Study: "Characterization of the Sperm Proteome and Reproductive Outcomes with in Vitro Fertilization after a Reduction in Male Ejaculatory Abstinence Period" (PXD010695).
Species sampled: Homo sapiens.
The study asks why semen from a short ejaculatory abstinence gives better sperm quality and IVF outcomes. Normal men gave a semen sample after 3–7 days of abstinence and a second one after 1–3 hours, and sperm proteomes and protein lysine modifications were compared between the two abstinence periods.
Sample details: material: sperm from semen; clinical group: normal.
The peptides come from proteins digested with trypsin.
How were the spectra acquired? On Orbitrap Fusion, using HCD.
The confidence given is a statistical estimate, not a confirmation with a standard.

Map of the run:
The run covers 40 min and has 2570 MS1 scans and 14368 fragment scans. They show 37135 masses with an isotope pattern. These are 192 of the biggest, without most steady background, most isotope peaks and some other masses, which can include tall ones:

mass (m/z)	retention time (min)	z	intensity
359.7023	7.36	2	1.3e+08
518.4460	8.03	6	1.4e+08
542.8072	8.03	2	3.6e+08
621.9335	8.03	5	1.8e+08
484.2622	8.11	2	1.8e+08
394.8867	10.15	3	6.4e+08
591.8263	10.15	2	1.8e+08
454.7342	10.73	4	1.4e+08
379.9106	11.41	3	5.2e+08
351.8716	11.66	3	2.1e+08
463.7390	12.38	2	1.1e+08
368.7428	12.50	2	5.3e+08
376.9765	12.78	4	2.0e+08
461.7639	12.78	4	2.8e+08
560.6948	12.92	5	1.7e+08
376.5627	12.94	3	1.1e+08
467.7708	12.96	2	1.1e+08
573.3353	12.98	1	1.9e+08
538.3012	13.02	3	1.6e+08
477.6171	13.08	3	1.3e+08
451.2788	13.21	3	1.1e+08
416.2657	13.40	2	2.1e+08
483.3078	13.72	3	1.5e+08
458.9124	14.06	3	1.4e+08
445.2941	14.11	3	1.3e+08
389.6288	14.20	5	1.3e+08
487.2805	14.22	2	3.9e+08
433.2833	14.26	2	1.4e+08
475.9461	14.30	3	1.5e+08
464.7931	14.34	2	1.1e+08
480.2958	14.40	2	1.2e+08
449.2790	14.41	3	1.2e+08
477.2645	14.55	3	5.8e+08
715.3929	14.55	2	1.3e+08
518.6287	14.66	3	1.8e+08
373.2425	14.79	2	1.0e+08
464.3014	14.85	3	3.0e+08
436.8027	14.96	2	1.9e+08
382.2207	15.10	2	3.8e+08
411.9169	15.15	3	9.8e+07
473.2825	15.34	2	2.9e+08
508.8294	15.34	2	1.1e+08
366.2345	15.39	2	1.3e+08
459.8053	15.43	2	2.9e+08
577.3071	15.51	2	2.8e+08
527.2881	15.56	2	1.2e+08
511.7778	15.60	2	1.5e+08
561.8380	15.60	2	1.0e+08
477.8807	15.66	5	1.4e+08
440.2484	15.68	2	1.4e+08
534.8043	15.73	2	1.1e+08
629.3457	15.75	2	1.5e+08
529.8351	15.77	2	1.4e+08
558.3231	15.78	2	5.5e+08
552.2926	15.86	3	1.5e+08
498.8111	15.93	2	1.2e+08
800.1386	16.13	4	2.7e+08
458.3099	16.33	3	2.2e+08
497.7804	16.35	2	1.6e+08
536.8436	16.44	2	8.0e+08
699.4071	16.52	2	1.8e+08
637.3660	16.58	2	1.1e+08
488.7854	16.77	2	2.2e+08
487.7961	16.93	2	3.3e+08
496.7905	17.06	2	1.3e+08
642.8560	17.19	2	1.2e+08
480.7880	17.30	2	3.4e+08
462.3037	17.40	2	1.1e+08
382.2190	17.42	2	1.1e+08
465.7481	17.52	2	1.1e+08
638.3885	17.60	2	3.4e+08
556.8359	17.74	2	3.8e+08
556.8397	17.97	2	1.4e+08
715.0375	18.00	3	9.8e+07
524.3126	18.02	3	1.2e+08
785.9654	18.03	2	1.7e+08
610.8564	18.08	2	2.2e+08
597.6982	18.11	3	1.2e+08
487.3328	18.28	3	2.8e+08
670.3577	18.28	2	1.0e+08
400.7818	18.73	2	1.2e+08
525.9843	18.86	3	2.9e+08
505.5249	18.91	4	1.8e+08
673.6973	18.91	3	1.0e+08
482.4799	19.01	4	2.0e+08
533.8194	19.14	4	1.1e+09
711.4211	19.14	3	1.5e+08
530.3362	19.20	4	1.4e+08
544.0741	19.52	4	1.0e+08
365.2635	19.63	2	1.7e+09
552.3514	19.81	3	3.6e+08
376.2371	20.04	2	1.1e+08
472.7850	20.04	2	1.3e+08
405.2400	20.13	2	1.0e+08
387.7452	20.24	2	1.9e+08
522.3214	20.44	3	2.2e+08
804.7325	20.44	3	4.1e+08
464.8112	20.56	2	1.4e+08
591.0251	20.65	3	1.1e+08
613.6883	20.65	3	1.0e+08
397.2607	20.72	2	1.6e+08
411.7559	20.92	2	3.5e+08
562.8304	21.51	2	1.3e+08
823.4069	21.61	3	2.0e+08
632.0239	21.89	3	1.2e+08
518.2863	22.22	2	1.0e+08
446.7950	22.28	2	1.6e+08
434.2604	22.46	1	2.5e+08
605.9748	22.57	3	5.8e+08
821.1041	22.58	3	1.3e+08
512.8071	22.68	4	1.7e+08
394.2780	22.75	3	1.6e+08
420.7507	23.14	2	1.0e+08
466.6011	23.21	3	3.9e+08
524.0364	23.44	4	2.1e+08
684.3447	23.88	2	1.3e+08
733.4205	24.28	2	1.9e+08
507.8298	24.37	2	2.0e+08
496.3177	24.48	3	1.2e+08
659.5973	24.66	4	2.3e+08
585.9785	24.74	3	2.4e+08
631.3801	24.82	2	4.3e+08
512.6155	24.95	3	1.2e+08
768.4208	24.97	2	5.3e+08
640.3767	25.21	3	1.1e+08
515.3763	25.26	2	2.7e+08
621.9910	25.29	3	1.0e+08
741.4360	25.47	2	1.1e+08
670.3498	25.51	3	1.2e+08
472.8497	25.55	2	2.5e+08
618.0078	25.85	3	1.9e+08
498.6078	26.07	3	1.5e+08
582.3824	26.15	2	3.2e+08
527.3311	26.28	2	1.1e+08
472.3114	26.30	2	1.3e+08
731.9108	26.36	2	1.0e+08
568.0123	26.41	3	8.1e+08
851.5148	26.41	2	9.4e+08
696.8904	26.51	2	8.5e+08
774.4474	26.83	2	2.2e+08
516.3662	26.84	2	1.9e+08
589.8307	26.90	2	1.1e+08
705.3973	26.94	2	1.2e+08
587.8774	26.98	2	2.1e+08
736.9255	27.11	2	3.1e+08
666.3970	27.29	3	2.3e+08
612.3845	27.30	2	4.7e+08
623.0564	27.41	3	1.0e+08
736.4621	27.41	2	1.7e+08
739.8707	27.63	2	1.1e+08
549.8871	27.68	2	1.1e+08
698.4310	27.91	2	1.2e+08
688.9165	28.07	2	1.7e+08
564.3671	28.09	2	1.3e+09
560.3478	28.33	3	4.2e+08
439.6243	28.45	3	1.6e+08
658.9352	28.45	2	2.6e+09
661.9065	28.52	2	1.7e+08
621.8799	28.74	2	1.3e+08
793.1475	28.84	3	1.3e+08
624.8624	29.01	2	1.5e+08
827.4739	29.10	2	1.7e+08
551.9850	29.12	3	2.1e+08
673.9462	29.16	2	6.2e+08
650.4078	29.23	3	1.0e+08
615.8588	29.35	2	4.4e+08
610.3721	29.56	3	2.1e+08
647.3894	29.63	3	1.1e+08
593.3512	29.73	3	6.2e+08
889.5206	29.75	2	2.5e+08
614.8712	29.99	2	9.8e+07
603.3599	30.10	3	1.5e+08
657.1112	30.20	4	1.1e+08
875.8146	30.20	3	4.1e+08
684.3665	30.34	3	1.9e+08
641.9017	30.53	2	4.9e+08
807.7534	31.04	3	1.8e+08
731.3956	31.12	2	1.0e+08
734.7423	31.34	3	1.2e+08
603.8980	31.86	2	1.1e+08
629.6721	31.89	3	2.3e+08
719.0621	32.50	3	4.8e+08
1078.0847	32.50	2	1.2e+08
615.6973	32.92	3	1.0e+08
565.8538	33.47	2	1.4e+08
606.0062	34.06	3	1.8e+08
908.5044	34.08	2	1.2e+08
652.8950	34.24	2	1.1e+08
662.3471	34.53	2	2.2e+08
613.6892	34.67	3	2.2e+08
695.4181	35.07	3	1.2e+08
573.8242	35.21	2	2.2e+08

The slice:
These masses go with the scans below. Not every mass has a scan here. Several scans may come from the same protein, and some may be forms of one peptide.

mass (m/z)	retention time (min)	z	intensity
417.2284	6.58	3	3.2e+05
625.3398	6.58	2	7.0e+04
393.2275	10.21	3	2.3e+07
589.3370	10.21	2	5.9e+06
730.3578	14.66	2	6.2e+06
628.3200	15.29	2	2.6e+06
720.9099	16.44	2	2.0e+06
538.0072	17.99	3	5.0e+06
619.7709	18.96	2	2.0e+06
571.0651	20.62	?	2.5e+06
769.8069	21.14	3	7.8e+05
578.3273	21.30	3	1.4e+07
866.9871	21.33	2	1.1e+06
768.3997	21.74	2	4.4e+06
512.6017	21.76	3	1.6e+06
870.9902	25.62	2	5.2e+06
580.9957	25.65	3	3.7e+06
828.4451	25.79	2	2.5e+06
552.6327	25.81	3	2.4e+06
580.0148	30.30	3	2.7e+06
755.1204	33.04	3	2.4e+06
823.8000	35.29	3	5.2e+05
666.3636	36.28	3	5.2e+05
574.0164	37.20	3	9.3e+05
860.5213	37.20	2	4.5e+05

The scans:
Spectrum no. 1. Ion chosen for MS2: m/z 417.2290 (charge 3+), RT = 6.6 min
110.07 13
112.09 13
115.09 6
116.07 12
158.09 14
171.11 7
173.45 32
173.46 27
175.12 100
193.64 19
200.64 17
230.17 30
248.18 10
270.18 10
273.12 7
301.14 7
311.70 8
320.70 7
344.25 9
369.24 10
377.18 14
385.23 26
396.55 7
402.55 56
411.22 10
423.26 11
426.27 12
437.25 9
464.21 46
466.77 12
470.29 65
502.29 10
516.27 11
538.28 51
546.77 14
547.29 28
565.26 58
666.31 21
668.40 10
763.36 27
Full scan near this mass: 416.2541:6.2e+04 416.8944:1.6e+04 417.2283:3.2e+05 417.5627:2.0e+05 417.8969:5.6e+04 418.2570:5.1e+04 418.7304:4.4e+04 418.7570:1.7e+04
Peak annotations: 112.09 Imm-R-NH3; 158.09 y1-NH3; 175.12 y1; 193.64 b1++; 273.12 y2-NH3; 377.18 y3; 411.22 prec-H2O+++; 437.25 b6++; 464.21 y4; 470.29 b2-NH3; 538.28 b8++; 565.26 y5; 666.31 y6; 668.40 b4-NH3; 763.36 y7
Possible sequences:
1. (+229.16)-RTPTTSSDR (99%)
Source protein: Transmembrane protein 31 (TMEM31, Q5JXX7)

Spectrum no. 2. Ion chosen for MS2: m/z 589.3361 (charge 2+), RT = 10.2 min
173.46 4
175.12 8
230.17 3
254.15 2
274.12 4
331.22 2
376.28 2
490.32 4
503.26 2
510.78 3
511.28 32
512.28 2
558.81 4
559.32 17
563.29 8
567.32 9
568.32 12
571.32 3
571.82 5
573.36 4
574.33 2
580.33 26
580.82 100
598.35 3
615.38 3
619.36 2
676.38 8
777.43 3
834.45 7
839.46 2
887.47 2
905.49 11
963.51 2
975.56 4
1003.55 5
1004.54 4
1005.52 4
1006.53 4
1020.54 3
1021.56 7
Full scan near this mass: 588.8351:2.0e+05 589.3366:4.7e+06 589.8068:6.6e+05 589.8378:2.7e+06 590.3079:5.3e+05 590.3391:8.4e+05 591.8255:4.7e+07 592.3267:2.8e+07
Peak annotations: 175.12 y1; 230.17 tag ion; 331.22 b1; 563.29 y5; 580.33 prec-H2O++; 580.82 prec-NH3++; 598.35 b3-NH3; 615.38 b3; 839.46 b6-NH3; 975.56 a7; 1003.55 b7
Possible sequences:
1. (+229.16)-TQRPSGFR (90%)
Source protein: Interferon-inducible GTPase 5 (IRGC, Q6NXR0)

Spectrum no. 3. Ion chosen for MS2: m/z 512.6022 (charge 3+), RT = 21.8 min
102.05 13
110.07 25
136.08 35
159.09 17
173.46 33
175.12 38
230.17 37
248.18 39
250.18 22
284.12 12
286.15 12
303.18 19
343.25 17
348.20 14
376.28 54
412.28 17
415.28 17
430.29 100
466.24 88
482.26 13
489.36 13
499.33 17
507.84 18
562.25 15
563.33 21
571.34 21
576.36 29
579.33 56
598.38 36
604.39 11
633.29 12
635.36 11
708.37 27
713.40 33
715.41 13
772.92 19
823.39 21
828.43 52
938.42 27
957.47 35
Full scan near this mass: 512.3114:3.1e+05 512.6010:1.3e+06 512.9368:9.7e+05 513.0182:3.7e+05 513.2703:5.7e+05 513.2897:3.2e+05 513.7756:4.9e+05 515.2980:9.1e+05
Peak annotations: 102.05 Imm-E; 136.08 Imm-Y; 175.12 y1; 230.17 tag ion; 284.12 int PAD; 286.15 y2-NH3; 303.18 y2; 343.25 b1; 412.28 b2-H2O; 430.29 b2; 466.24 y3; 579.33 y4; 598.38 b4; 708.37 y5; 713.40 b5; 823.39 y6; 828.43 b6; 938.42 y7; 957.47 b7
Possible sequences:
1. (+229.16)-LSPADDELYQR (99%)
Source protein: NADH dehydrogenase [ubiquinone] 1 alpha subcomplex assembly factor 3 (NDUFAF3, Q9BU61)

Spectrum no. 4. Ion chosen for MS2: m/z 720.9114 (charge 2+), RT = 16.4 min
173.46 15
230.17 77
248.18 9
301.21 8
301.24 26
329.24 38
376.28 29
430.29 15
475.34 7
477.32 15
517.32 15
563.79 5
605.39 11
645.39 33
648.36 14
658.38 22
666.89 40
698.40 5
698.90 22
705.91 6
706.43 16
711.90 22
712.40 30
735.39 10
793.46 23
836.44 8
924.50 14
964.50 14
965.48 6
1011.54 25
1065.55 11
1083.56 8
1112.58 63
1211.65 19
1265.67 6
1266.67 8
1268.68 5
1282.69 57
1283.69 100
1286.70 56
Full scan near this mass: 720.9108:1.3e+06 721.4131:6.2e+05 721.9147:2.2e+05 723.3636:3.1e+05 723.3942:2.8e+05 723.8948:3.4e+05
Peak annotations: 230.17 tag ion; 301.24 a1; 329.24 b1; 376.28 y1; 430.29 b2; 477.32 y2; 517.32 b3; 605.39 y3; 648.36 b4; 706.43 y4; 711.90 prec-H2O++; 712.40 prec-NH3++; 735.39 b5; 793.46 y5; 836.44 b6; 924.50 y6; 964.50 b7; 1011.54 y7; 1065.55 b8; 1112.58 y8
Possible sequences:
1. (+229.16)-VTSMSTQTK(+229.16) (99%)
Source protein: Charged multivesicular body protein 2b (CHMP2B, Q9UQN3)

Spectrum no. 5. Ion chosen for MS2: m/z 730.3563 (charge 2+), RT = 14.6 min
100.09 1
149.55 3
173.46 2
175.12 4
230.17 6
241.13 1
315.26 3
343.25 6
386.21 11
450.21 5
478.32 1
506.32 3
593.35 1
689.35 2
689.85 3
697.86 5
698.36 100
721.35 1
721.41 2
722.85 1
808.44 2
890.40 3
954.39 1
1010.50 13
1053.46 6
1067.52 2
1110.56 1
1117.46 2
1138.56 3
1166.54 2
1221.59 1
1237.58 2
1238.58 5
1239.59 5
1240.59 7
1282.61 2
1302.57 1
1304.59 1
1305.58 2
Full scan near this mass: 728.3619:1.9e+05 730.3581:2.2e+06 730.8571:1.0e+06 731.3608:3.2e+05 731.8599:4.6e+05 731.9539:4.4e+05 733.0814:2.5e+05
Peak annotations: 175.12 y1; 230.17 tag ion; 315.26 a1; 343.25 b1; 386.21 y4-CH4SO; 450.21 y4; 478.32 a2; 506.32 b2; 593.35 b3; 698.36 prec-CH4SO++; 721.35 prec-H2O++; 721.41 b4; 808.44 b5; 890.40 y9-CH4SO; 954.39 y9; 1010.50 b7; 1053.46 y10-CH4SO; 1067.52 b8; 1110.56 a9; 1117.46 y10; 1138.56 b9; 1221.59 b10-CH4SO
Possible sequences:
1. (+229.16)-LYSQSSDGAM(+15.99)R (99%)
Source protein: Interferon-inducible GTPase 5 (IRGC, Q6NXR0)

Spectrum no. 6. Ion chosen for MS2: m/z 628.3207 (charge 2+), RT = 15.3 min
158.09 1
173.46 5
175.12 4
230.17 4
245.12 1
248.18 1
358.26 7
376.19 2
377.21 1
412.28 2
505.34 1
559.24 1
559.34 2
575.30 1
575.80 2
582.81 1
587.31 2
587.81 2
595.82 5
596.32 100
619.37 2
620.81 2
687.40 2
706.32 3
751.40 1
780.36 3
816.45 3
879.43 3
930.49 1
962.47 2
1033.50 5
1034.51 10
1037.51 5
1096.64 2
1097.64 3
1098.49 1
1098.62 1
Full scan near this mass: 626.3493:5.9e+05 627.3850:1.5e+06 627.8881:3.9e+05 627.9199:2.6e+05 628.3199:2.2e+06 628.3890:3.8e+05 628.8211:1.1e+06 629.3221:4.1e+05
Peak annotations: 158.09 y1-NH3; 175.12 y1; 230.17 tag ion; 245.12 y2-NH3; 376.19 y3; 377.21 b1; 412.28 b2-CH4SO; 559.34 b3-CH4SO; 596.32 prec-CH4SO++; 687.40 b4-CH4SO; 751.40 b4; 780.36 y6; 816.45 b5-CH4SO; 879.43 y7; 930.49 b6-CH4SO
Possible sequences:
1. (+229.16)-M(+15.99)VFQENSR (90%)
Source protein: Tyrosine-protein phosphatase non-receptor type 11 (PTPN11, Q06124)

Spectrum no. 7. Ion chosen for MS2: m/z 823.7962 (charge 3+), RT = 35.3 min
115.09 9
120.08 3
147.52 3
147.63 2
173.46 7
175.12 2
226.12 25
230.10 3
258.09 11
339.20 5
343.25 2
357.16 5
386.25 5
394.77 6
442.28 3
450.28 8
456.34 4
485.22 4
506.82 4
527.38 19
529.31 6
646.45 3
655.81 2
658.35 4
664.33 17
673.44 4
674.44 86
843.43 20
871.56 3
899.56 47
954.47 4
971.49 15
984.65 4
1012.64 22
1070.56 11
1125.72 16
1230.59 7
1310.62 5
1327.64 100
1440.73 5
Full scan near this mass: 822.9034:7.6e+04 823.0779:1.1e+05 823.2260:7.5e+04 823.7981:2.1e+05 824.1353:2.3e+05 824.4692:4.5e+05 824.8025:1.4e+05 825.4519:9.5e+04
Peak annotations: no assignments
Possible sequences: no reliable match

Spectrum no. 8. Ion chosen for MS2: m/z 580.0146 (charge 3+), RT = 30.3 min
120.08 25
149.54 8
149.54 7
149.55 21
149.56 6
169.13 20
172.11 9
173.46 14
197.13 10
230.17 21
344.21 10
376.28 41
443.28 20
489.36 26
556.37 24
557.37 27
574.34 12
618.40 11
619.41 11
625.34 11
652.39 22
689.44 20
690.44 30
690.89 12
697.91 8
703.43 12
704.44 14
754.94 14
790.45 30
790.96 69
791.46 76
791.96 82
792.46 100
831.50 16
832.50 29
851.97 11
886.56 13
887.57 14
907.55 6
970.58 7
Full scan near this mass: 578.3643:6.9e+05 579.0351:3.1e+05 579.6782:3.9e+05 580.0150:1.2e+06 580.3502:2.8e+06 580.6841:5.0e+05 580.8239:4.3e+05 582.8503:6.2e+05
Peak annotations: no assignments
Possible sequences: no reliable match

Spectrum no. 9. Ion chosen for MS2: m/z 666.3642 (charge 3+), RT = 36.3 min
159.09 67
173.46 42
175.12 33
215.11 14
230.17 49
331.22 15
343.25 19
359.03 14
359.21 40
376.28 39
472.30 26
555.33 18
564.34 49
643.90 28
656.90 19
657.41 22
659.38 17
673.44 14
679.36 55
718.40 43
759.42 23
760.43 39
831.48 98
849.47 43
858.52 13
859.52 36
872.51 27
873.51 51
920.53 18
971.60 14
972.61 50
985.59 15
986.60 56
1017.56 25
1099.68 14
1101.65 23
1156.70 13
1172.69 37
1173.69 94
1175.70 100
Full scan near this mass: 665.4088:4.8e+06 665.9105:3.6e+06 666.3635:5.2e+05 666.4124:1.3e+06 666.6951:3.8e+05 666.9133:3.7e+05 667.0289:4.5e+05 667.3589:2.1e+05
Peak annotations: 159.09 Imm-W; 230.17 tag ion; 343.25 b1; 376.28 y1; 555.33 b3; 564.34 y3; 679.36 y4; 718.40 b4; 831.48 b5; 849.47 y6; 1017.56 b6
Possible sequences:
1. (+229.16)-IPDYLWMGLDGMK(+229.16) (90%)
Source protein: Lanosterol synthase (LSS, P48449)
Another precursor seems to contribute: (+229.16)-ELWTILLGR, charge 2, m/z 665.41; its peaks: 175.12 y1; 472.30 b2; 759.42 b4; 858.52 y7; 872.51 b5; 971.60 y8; 985.59 b6

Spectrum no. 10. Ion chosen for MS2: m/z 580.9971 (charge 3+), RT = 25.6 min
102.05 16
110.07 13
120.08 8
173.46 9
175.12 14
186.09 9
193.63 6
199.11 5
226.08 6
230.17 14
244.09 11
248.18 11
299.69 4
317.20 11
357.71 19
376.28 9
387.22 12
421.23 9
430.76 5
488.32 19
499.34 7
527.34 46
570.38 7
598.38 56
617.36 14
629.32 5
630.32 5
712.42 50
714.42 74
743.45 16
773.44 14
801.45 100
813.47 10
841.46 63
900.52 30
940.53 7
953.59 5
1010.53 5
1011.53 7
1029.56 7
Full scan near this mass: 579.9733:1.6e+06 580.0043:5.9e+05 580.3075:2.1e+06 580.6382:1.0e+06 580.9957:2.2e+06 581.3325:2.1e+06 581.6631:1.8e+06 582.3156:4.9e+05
Peak annotations: 102.05 Imm-E; 175.12 y1; 186.09 int AN; 226.08 int NE-H2O; 230.17 tag ion; 244.09 int NE; 317.20 b1; 357.71 y6++; 488.32 y4; 499.34 a3; 527.34 b3; 570.38 a4; 598.38 b4; 617.36 y5; 712.42 b5; 714.42 y6; 801.45 y7; 813.47 a6; 841.46 b6; 900.52 y8; 940.53 b7; 1010.53 b8-NH3; 1011.53 b8-NH3 13C; 1029.56 y9
Possible sequences:
1. (+229.16)-SPLANEVSPETVLR (99%)
Source protein: Interferon-inducible GTPase 5 (IRGC, Q6NXR0)

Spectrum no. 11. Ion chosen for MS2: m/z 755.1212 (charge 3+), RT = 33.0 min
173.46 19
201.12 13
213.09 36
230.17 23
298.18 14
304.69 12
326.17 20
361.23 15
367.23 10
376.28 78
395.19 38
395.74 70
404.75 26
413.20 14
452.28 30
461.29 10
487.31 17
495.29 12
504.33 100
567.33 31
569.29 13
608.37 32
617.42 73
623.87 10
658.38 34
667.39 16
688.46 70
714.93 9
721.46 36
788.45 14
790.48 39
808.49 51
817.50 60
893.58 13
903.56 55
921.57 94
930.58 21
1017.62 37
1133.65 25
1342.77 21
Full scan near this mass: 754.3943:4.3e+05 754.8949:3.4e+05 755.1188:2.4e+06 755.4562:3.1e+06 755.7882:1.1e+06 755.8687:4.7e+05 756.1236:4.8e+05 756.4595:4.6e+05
Peak annotations: 201.12 int LS; 213.09 int PD; 230.17 tag ion; 298.18 int SLP; 304.69 b4++; 326.17 int LPD; 361.23 b5++; 367.23 b1; 376.28 y1; 395.74 b6-H2O++; 404.75 b6++; 413.20 int SLPD; 452.28 b7-H2O++; 461.29 b7++; 487.31 y2-NH3; 495.29 b3; 504.33 y2; 567.33 b9++; 608.37 b4; 617.42 y3; 623.87 b10++; 658.38 b11-H2O++; 667.39 b11++; 688.46 y4; 714.93 b12-H2O++; 721.46 b5; 788.45 b13++; 790.48 b6-H2O; 808.49 b6; 817.50 y5; 893.58 a7; 903.56 b7-H2O; 921.57 b7; 930.58 y6; 1017.62 y7; 1133.65 b9; 1342.77 y10
Possible sequences:
1. (+229.16)-HAGLLSLPDISLEALQK(+229.16) (99%)
Source protein: Interferon-inducible GTPase 5 (IRGC, Q6NXR0)

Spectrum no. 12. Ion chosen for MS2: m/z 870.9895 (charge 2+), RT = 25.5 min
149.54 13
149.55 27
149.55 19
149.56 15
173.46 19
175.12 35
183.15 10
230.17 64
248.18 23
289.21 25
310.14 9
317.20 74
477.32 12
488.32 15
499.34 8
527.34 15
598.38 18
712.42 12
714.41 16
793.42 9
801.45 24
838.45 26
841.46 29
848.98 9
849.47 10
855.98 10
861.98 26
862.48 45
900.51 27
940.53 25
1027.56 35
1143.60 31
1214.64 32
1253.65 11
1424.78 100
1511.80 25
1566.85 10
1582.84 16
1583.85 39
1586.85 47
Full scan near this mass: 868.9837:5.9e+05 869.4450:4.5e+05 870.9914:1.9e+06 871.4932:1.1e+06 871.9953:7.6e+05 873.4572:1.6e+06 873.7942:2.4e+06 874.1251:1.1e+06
The same neutral mass as scan 10, at another charge and at about the same time. Recurring here: that scan's b5, b6, b7, y1, y4, y6, y7 and y8.
Peak annotations: 175.12 y1; 230.17 tag ion; 289.21 a1; 317.20 b1; 488.32 y4; 499.34 a3; 527.34 b3; 598.38 b4; 712.42 b5; 714.41 y6; 801.45 y7; 841.46 b6; 861.98 prec-H2O++; 862.48 prec-NH3++; 900.51 y8; 940.53 b7; 1027.56 b8; 1143.60 y10; 1214.64 y11; 1253.65 b10; 1424.78 y13; 1566.85 b13
Possible sequences:
1. (+229.16)-SPLANEVSPETVLR (99%)
Source protein: Interferon-inducible GTPase 5 (IRGC, Q6NXR0)

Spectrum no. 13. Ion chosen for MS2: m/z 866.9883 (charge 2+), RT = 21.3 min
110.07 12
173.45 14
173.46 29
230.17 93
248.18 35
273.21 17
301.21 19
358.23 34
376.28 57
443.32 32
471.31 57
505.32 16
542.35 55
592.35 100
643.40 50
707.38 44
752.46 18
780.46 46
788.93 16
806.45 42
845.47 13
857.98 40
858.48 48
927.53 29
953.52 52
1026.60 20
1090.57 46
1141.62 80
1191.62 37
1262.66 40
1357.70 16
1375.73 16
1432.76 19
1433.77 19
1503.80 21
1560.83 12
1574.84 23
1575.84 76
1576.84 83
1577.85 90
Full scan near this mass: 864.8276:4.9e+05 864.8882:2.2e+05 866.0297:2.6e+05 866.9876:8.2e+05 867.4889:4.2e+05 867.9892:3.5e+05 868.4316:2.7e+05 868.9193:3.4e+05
Peak annotations: 110.07 Imm-H; 230.17 tag ion; 273.21 a1; 301.21 b1; 358.23 b2; 376.28 y1; 443.32 a3; 471.31 b3; 505.32 y2; 542.35 b4; 592.35 y3; 643.40 b5; 707.38 y4; 752.46 a6; 780.46 b6; 806.45 y5; 857.98 prec-H2O++; 858.48 prec-H2O++ 13C; 927.53 b7; 953.52 y6; 1026.60 b8; 1090.57 y7; 1141.62 b9; 1191.62 y8; 1262.66 y9; 1357.70 b11; 1432.76 y11; 1433.77 y11 13C
Possible sequences:
1. (+229.16)-AGIATHFVDSEK(+229.16) (99%)
Source protein: 3-hydroxyisobutyryl-CoA hydrolase, mitochondrial (HIBCH, Q6NVY1)

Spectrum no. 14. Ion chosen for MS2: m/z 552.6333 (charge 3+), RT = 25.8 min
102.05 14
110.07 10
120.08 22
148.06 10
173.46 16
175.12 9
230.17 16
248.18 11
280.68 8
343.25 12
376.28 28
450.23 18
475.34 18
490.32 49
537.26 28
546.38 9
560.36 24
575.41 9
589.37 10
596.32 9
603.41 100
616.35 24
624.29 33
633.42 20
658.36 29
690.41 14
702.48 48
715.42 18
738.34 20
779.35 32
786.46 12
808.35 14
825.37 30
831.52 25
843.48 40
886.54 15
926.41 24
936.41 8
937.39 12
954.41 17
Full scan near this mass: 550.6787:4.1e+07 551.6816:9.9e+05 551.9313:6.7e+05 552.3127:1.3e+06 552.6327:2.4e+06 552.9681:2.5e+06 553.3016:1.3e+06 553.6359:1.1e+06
Peak annotations: 102.05 Imm-E; 120.08 Imm-F; 175.12 y1; 230.17 tag ion; 343.25 b1; 450.23 y4; 490.32 b2; 537.26 y5; 575.41 a3; 603.41 b3; 624.29 y6; 702.48 b4; 738.34 y7; 808.35 y8-NH3; 825.37 y8; 831.52 b5; 936.41 y9-H2O; 937.39 y9-NH3; 954.41 y9
Possible sequences:
1. (+229.16)-LFIVESNSSSSTR (99%)
Source protein: Glutamate--cysteine ligase regulatory subunit (GCLM, P48507)

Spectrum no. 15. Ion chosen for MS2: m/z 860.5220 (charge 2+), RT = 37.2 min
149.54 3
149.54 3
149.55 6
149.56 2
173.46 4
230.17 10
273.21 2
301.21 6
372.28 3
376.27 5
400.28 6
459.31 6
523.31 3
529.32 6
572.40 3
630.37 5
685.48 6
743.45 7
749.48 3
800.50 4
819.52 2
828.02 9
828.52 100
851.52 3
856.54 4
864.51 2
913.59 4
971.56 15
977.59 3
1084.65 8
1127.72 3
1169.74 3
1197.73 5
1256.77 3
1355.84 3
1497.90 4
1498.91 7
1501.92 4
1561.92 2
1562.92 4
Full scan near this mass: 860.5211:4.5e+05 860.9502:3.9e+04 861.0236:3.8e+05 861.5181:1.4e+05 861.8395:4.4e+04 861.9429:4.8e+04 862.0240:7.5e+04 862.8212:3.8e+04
Peak annotations: 230.17 tag ion; 273.21 a1; 301.21 b1; 372.28 a2; 376.27 y1; 400.28 b2; 459.31 y2-CH4SO; 523.31 y2; 529.32 b3; 572.40 y3-CH4SO; 630.37 b4; 685.48 y4-CH4SO; 743.45 b5; 749.48 y4; 800.50 y5-CH4SO; 828.52 prec-CH4SO++; 851.52 prec-H2O++; 856.54 b6; 864.51 y5; 913.59 y6-CH4SO; 971.56 b7; 977.59 y6; 1084.65 b8; 1127.72 y8-CH4SO; 1169.74 a9; 1197.73 b9; 1256.77 y9-CH4SO; 1355.84 y10-CH4SO
Possible sequences:
1. (+229.16)-AVETLLDLIM(+15.99)K(+229.16) (99%)
Source protein: Ras-related protein Rab-27B (RAB27B, O00194)

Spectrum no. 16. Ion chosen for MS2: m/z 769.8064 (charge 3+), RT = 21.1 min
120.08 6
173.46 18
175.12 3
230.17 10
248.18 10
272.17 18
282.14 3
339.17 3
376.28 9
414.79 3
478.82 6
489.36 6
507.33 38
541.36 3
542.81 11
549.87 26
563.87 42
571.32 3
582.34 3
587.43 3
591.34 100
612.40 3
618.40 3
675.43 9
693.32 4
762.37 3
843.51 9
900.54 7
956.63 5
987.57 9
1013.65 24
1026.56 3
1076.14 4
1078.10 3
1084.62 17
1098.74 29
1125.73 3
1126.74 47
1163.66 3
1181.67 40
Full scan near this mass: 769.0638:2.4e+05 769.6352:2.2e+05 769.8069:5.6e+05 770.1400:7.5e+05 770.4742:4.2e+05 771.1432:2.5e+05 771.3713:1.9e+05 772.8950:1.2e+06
Peak annotations: 230.17 tag ion; 282.14 int PPS; 339.17 int PPSG; 376.28 y1; 414.79 b3++; 478.82 b4++; 489.36 y2; 507.33 b5++; 542.81 y9++; 563.87 b6++; 582.34 y10-H2O++; 587.43 b1; 591.34 y10++; 612.40 b7++; 618.40 y3; 675.43 y4; 843.51 y6; 900.54 y7; 956.63 b4; 987.57 y8; 1013.65 b5; 1084.62 y9; 1098.74 a6; 1126.74 b6; 1163.66 y10-H2O; 1181.67 y10
Possible sequences:
1. (+229.16)-K(+229.16)LQQGIPPSGPAGELK(+229.16) (99%)
Source protein: Nucleobindin-2 (NUCB2, P80303)

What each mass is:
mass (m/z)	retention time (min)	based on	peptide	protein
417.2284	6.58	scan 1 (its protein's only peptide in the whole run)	(+229.16)-RTPTTSSDR	TMEM31 (rests on one peptide)
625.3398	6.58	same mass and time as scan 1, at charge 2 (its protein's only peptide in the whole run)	(+229.16)-RTPTTSSDR	TMEM31 (rests on one peptide)
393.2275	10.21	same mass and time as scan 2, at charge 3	(+229.16)-TQRPSGFR	IRGC
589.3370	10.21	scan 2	(+229.16)-TQRPSGFR	IRGC
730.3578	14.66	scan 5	(+229.16)-LYSQSSDGAM(+15.99)R	IRGC
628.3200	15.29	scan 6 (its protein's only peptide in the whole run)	(+229.16)-M(+15.99)VFQENSR	PTPN11 (rests on one peptide)
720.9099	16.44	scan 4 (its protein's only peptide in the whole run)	(+229.16)-VTSMSTQTK(+229.16)	CHMP2B (rests on one peptide)
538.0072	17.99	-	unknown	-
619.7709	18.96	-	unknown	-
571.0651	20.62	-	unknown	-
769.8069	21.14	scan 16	(+229.16)-K(+229.16)LQQGIPPSGPAGELK(+229.16)	NUCB2
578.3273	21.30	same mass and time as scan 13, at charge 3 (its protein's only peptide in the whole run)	(+229.16)-AGIATHFVDSEK(+229.16)	HIBCH (rests on one peptide)
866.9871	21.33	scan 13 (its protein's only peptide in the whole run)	(+229.16)-AGIATHFVDSEK(+229.16)	HIBCH (rests on one peptide)
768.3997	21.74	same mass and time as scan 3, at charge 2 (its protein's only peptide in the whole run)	(+229.16)-LSPADDELYQR	NDUFAF3 (rests on one peptide)
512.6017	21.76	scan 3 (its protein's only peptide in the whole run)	(+229.16)-LSPADDELYQR	NDUFAF3 (rests on one peptide)
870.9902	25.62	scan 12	(+229.16)-SPLANEVSPETVLR	IRGC
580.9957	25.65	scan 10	(+229.16)-SPLANEVSPETVLR	IRGC
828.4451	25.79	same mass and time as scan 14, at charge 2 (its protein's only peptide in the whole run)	(+229.16)-LFIVESNSSSSTR	GCLM (rests on one peptide)
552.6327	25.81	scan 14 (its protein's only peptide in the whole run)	(+229.16)-LFIVESNSSSSTR	GCLM (rests on one peptide)
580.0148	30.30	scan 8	unknown	-
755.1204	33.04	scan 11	(+229.16)-HAGLLSLPDISLEALQK(+229.16)	IRGC
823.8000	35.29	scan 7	unknown	-
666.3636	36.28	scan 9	(+229.16)-IPDYLWMGLDGMK(+229.16)	LSS
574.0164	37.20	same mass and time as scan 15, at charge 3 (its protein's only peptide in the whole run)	(+229.16)-AVETLLDLIM(+15.99)K(+229.16)	RAB27B (rests on one peptide)
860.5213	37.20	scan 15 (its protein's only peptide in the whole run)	(+229.16)-AVETLLDLIM(+15.99)K(+229.16)	RAB27B (rests on one peptide)

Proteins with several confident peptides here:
- Scans 2, 5, 10, 11 and 12: 4 peptides of Interferon-inducible GTPase 5 (IRGC, Q6NXR0). These scans cover residues 179-186, 242-258 and 332-356 of its 463 residues.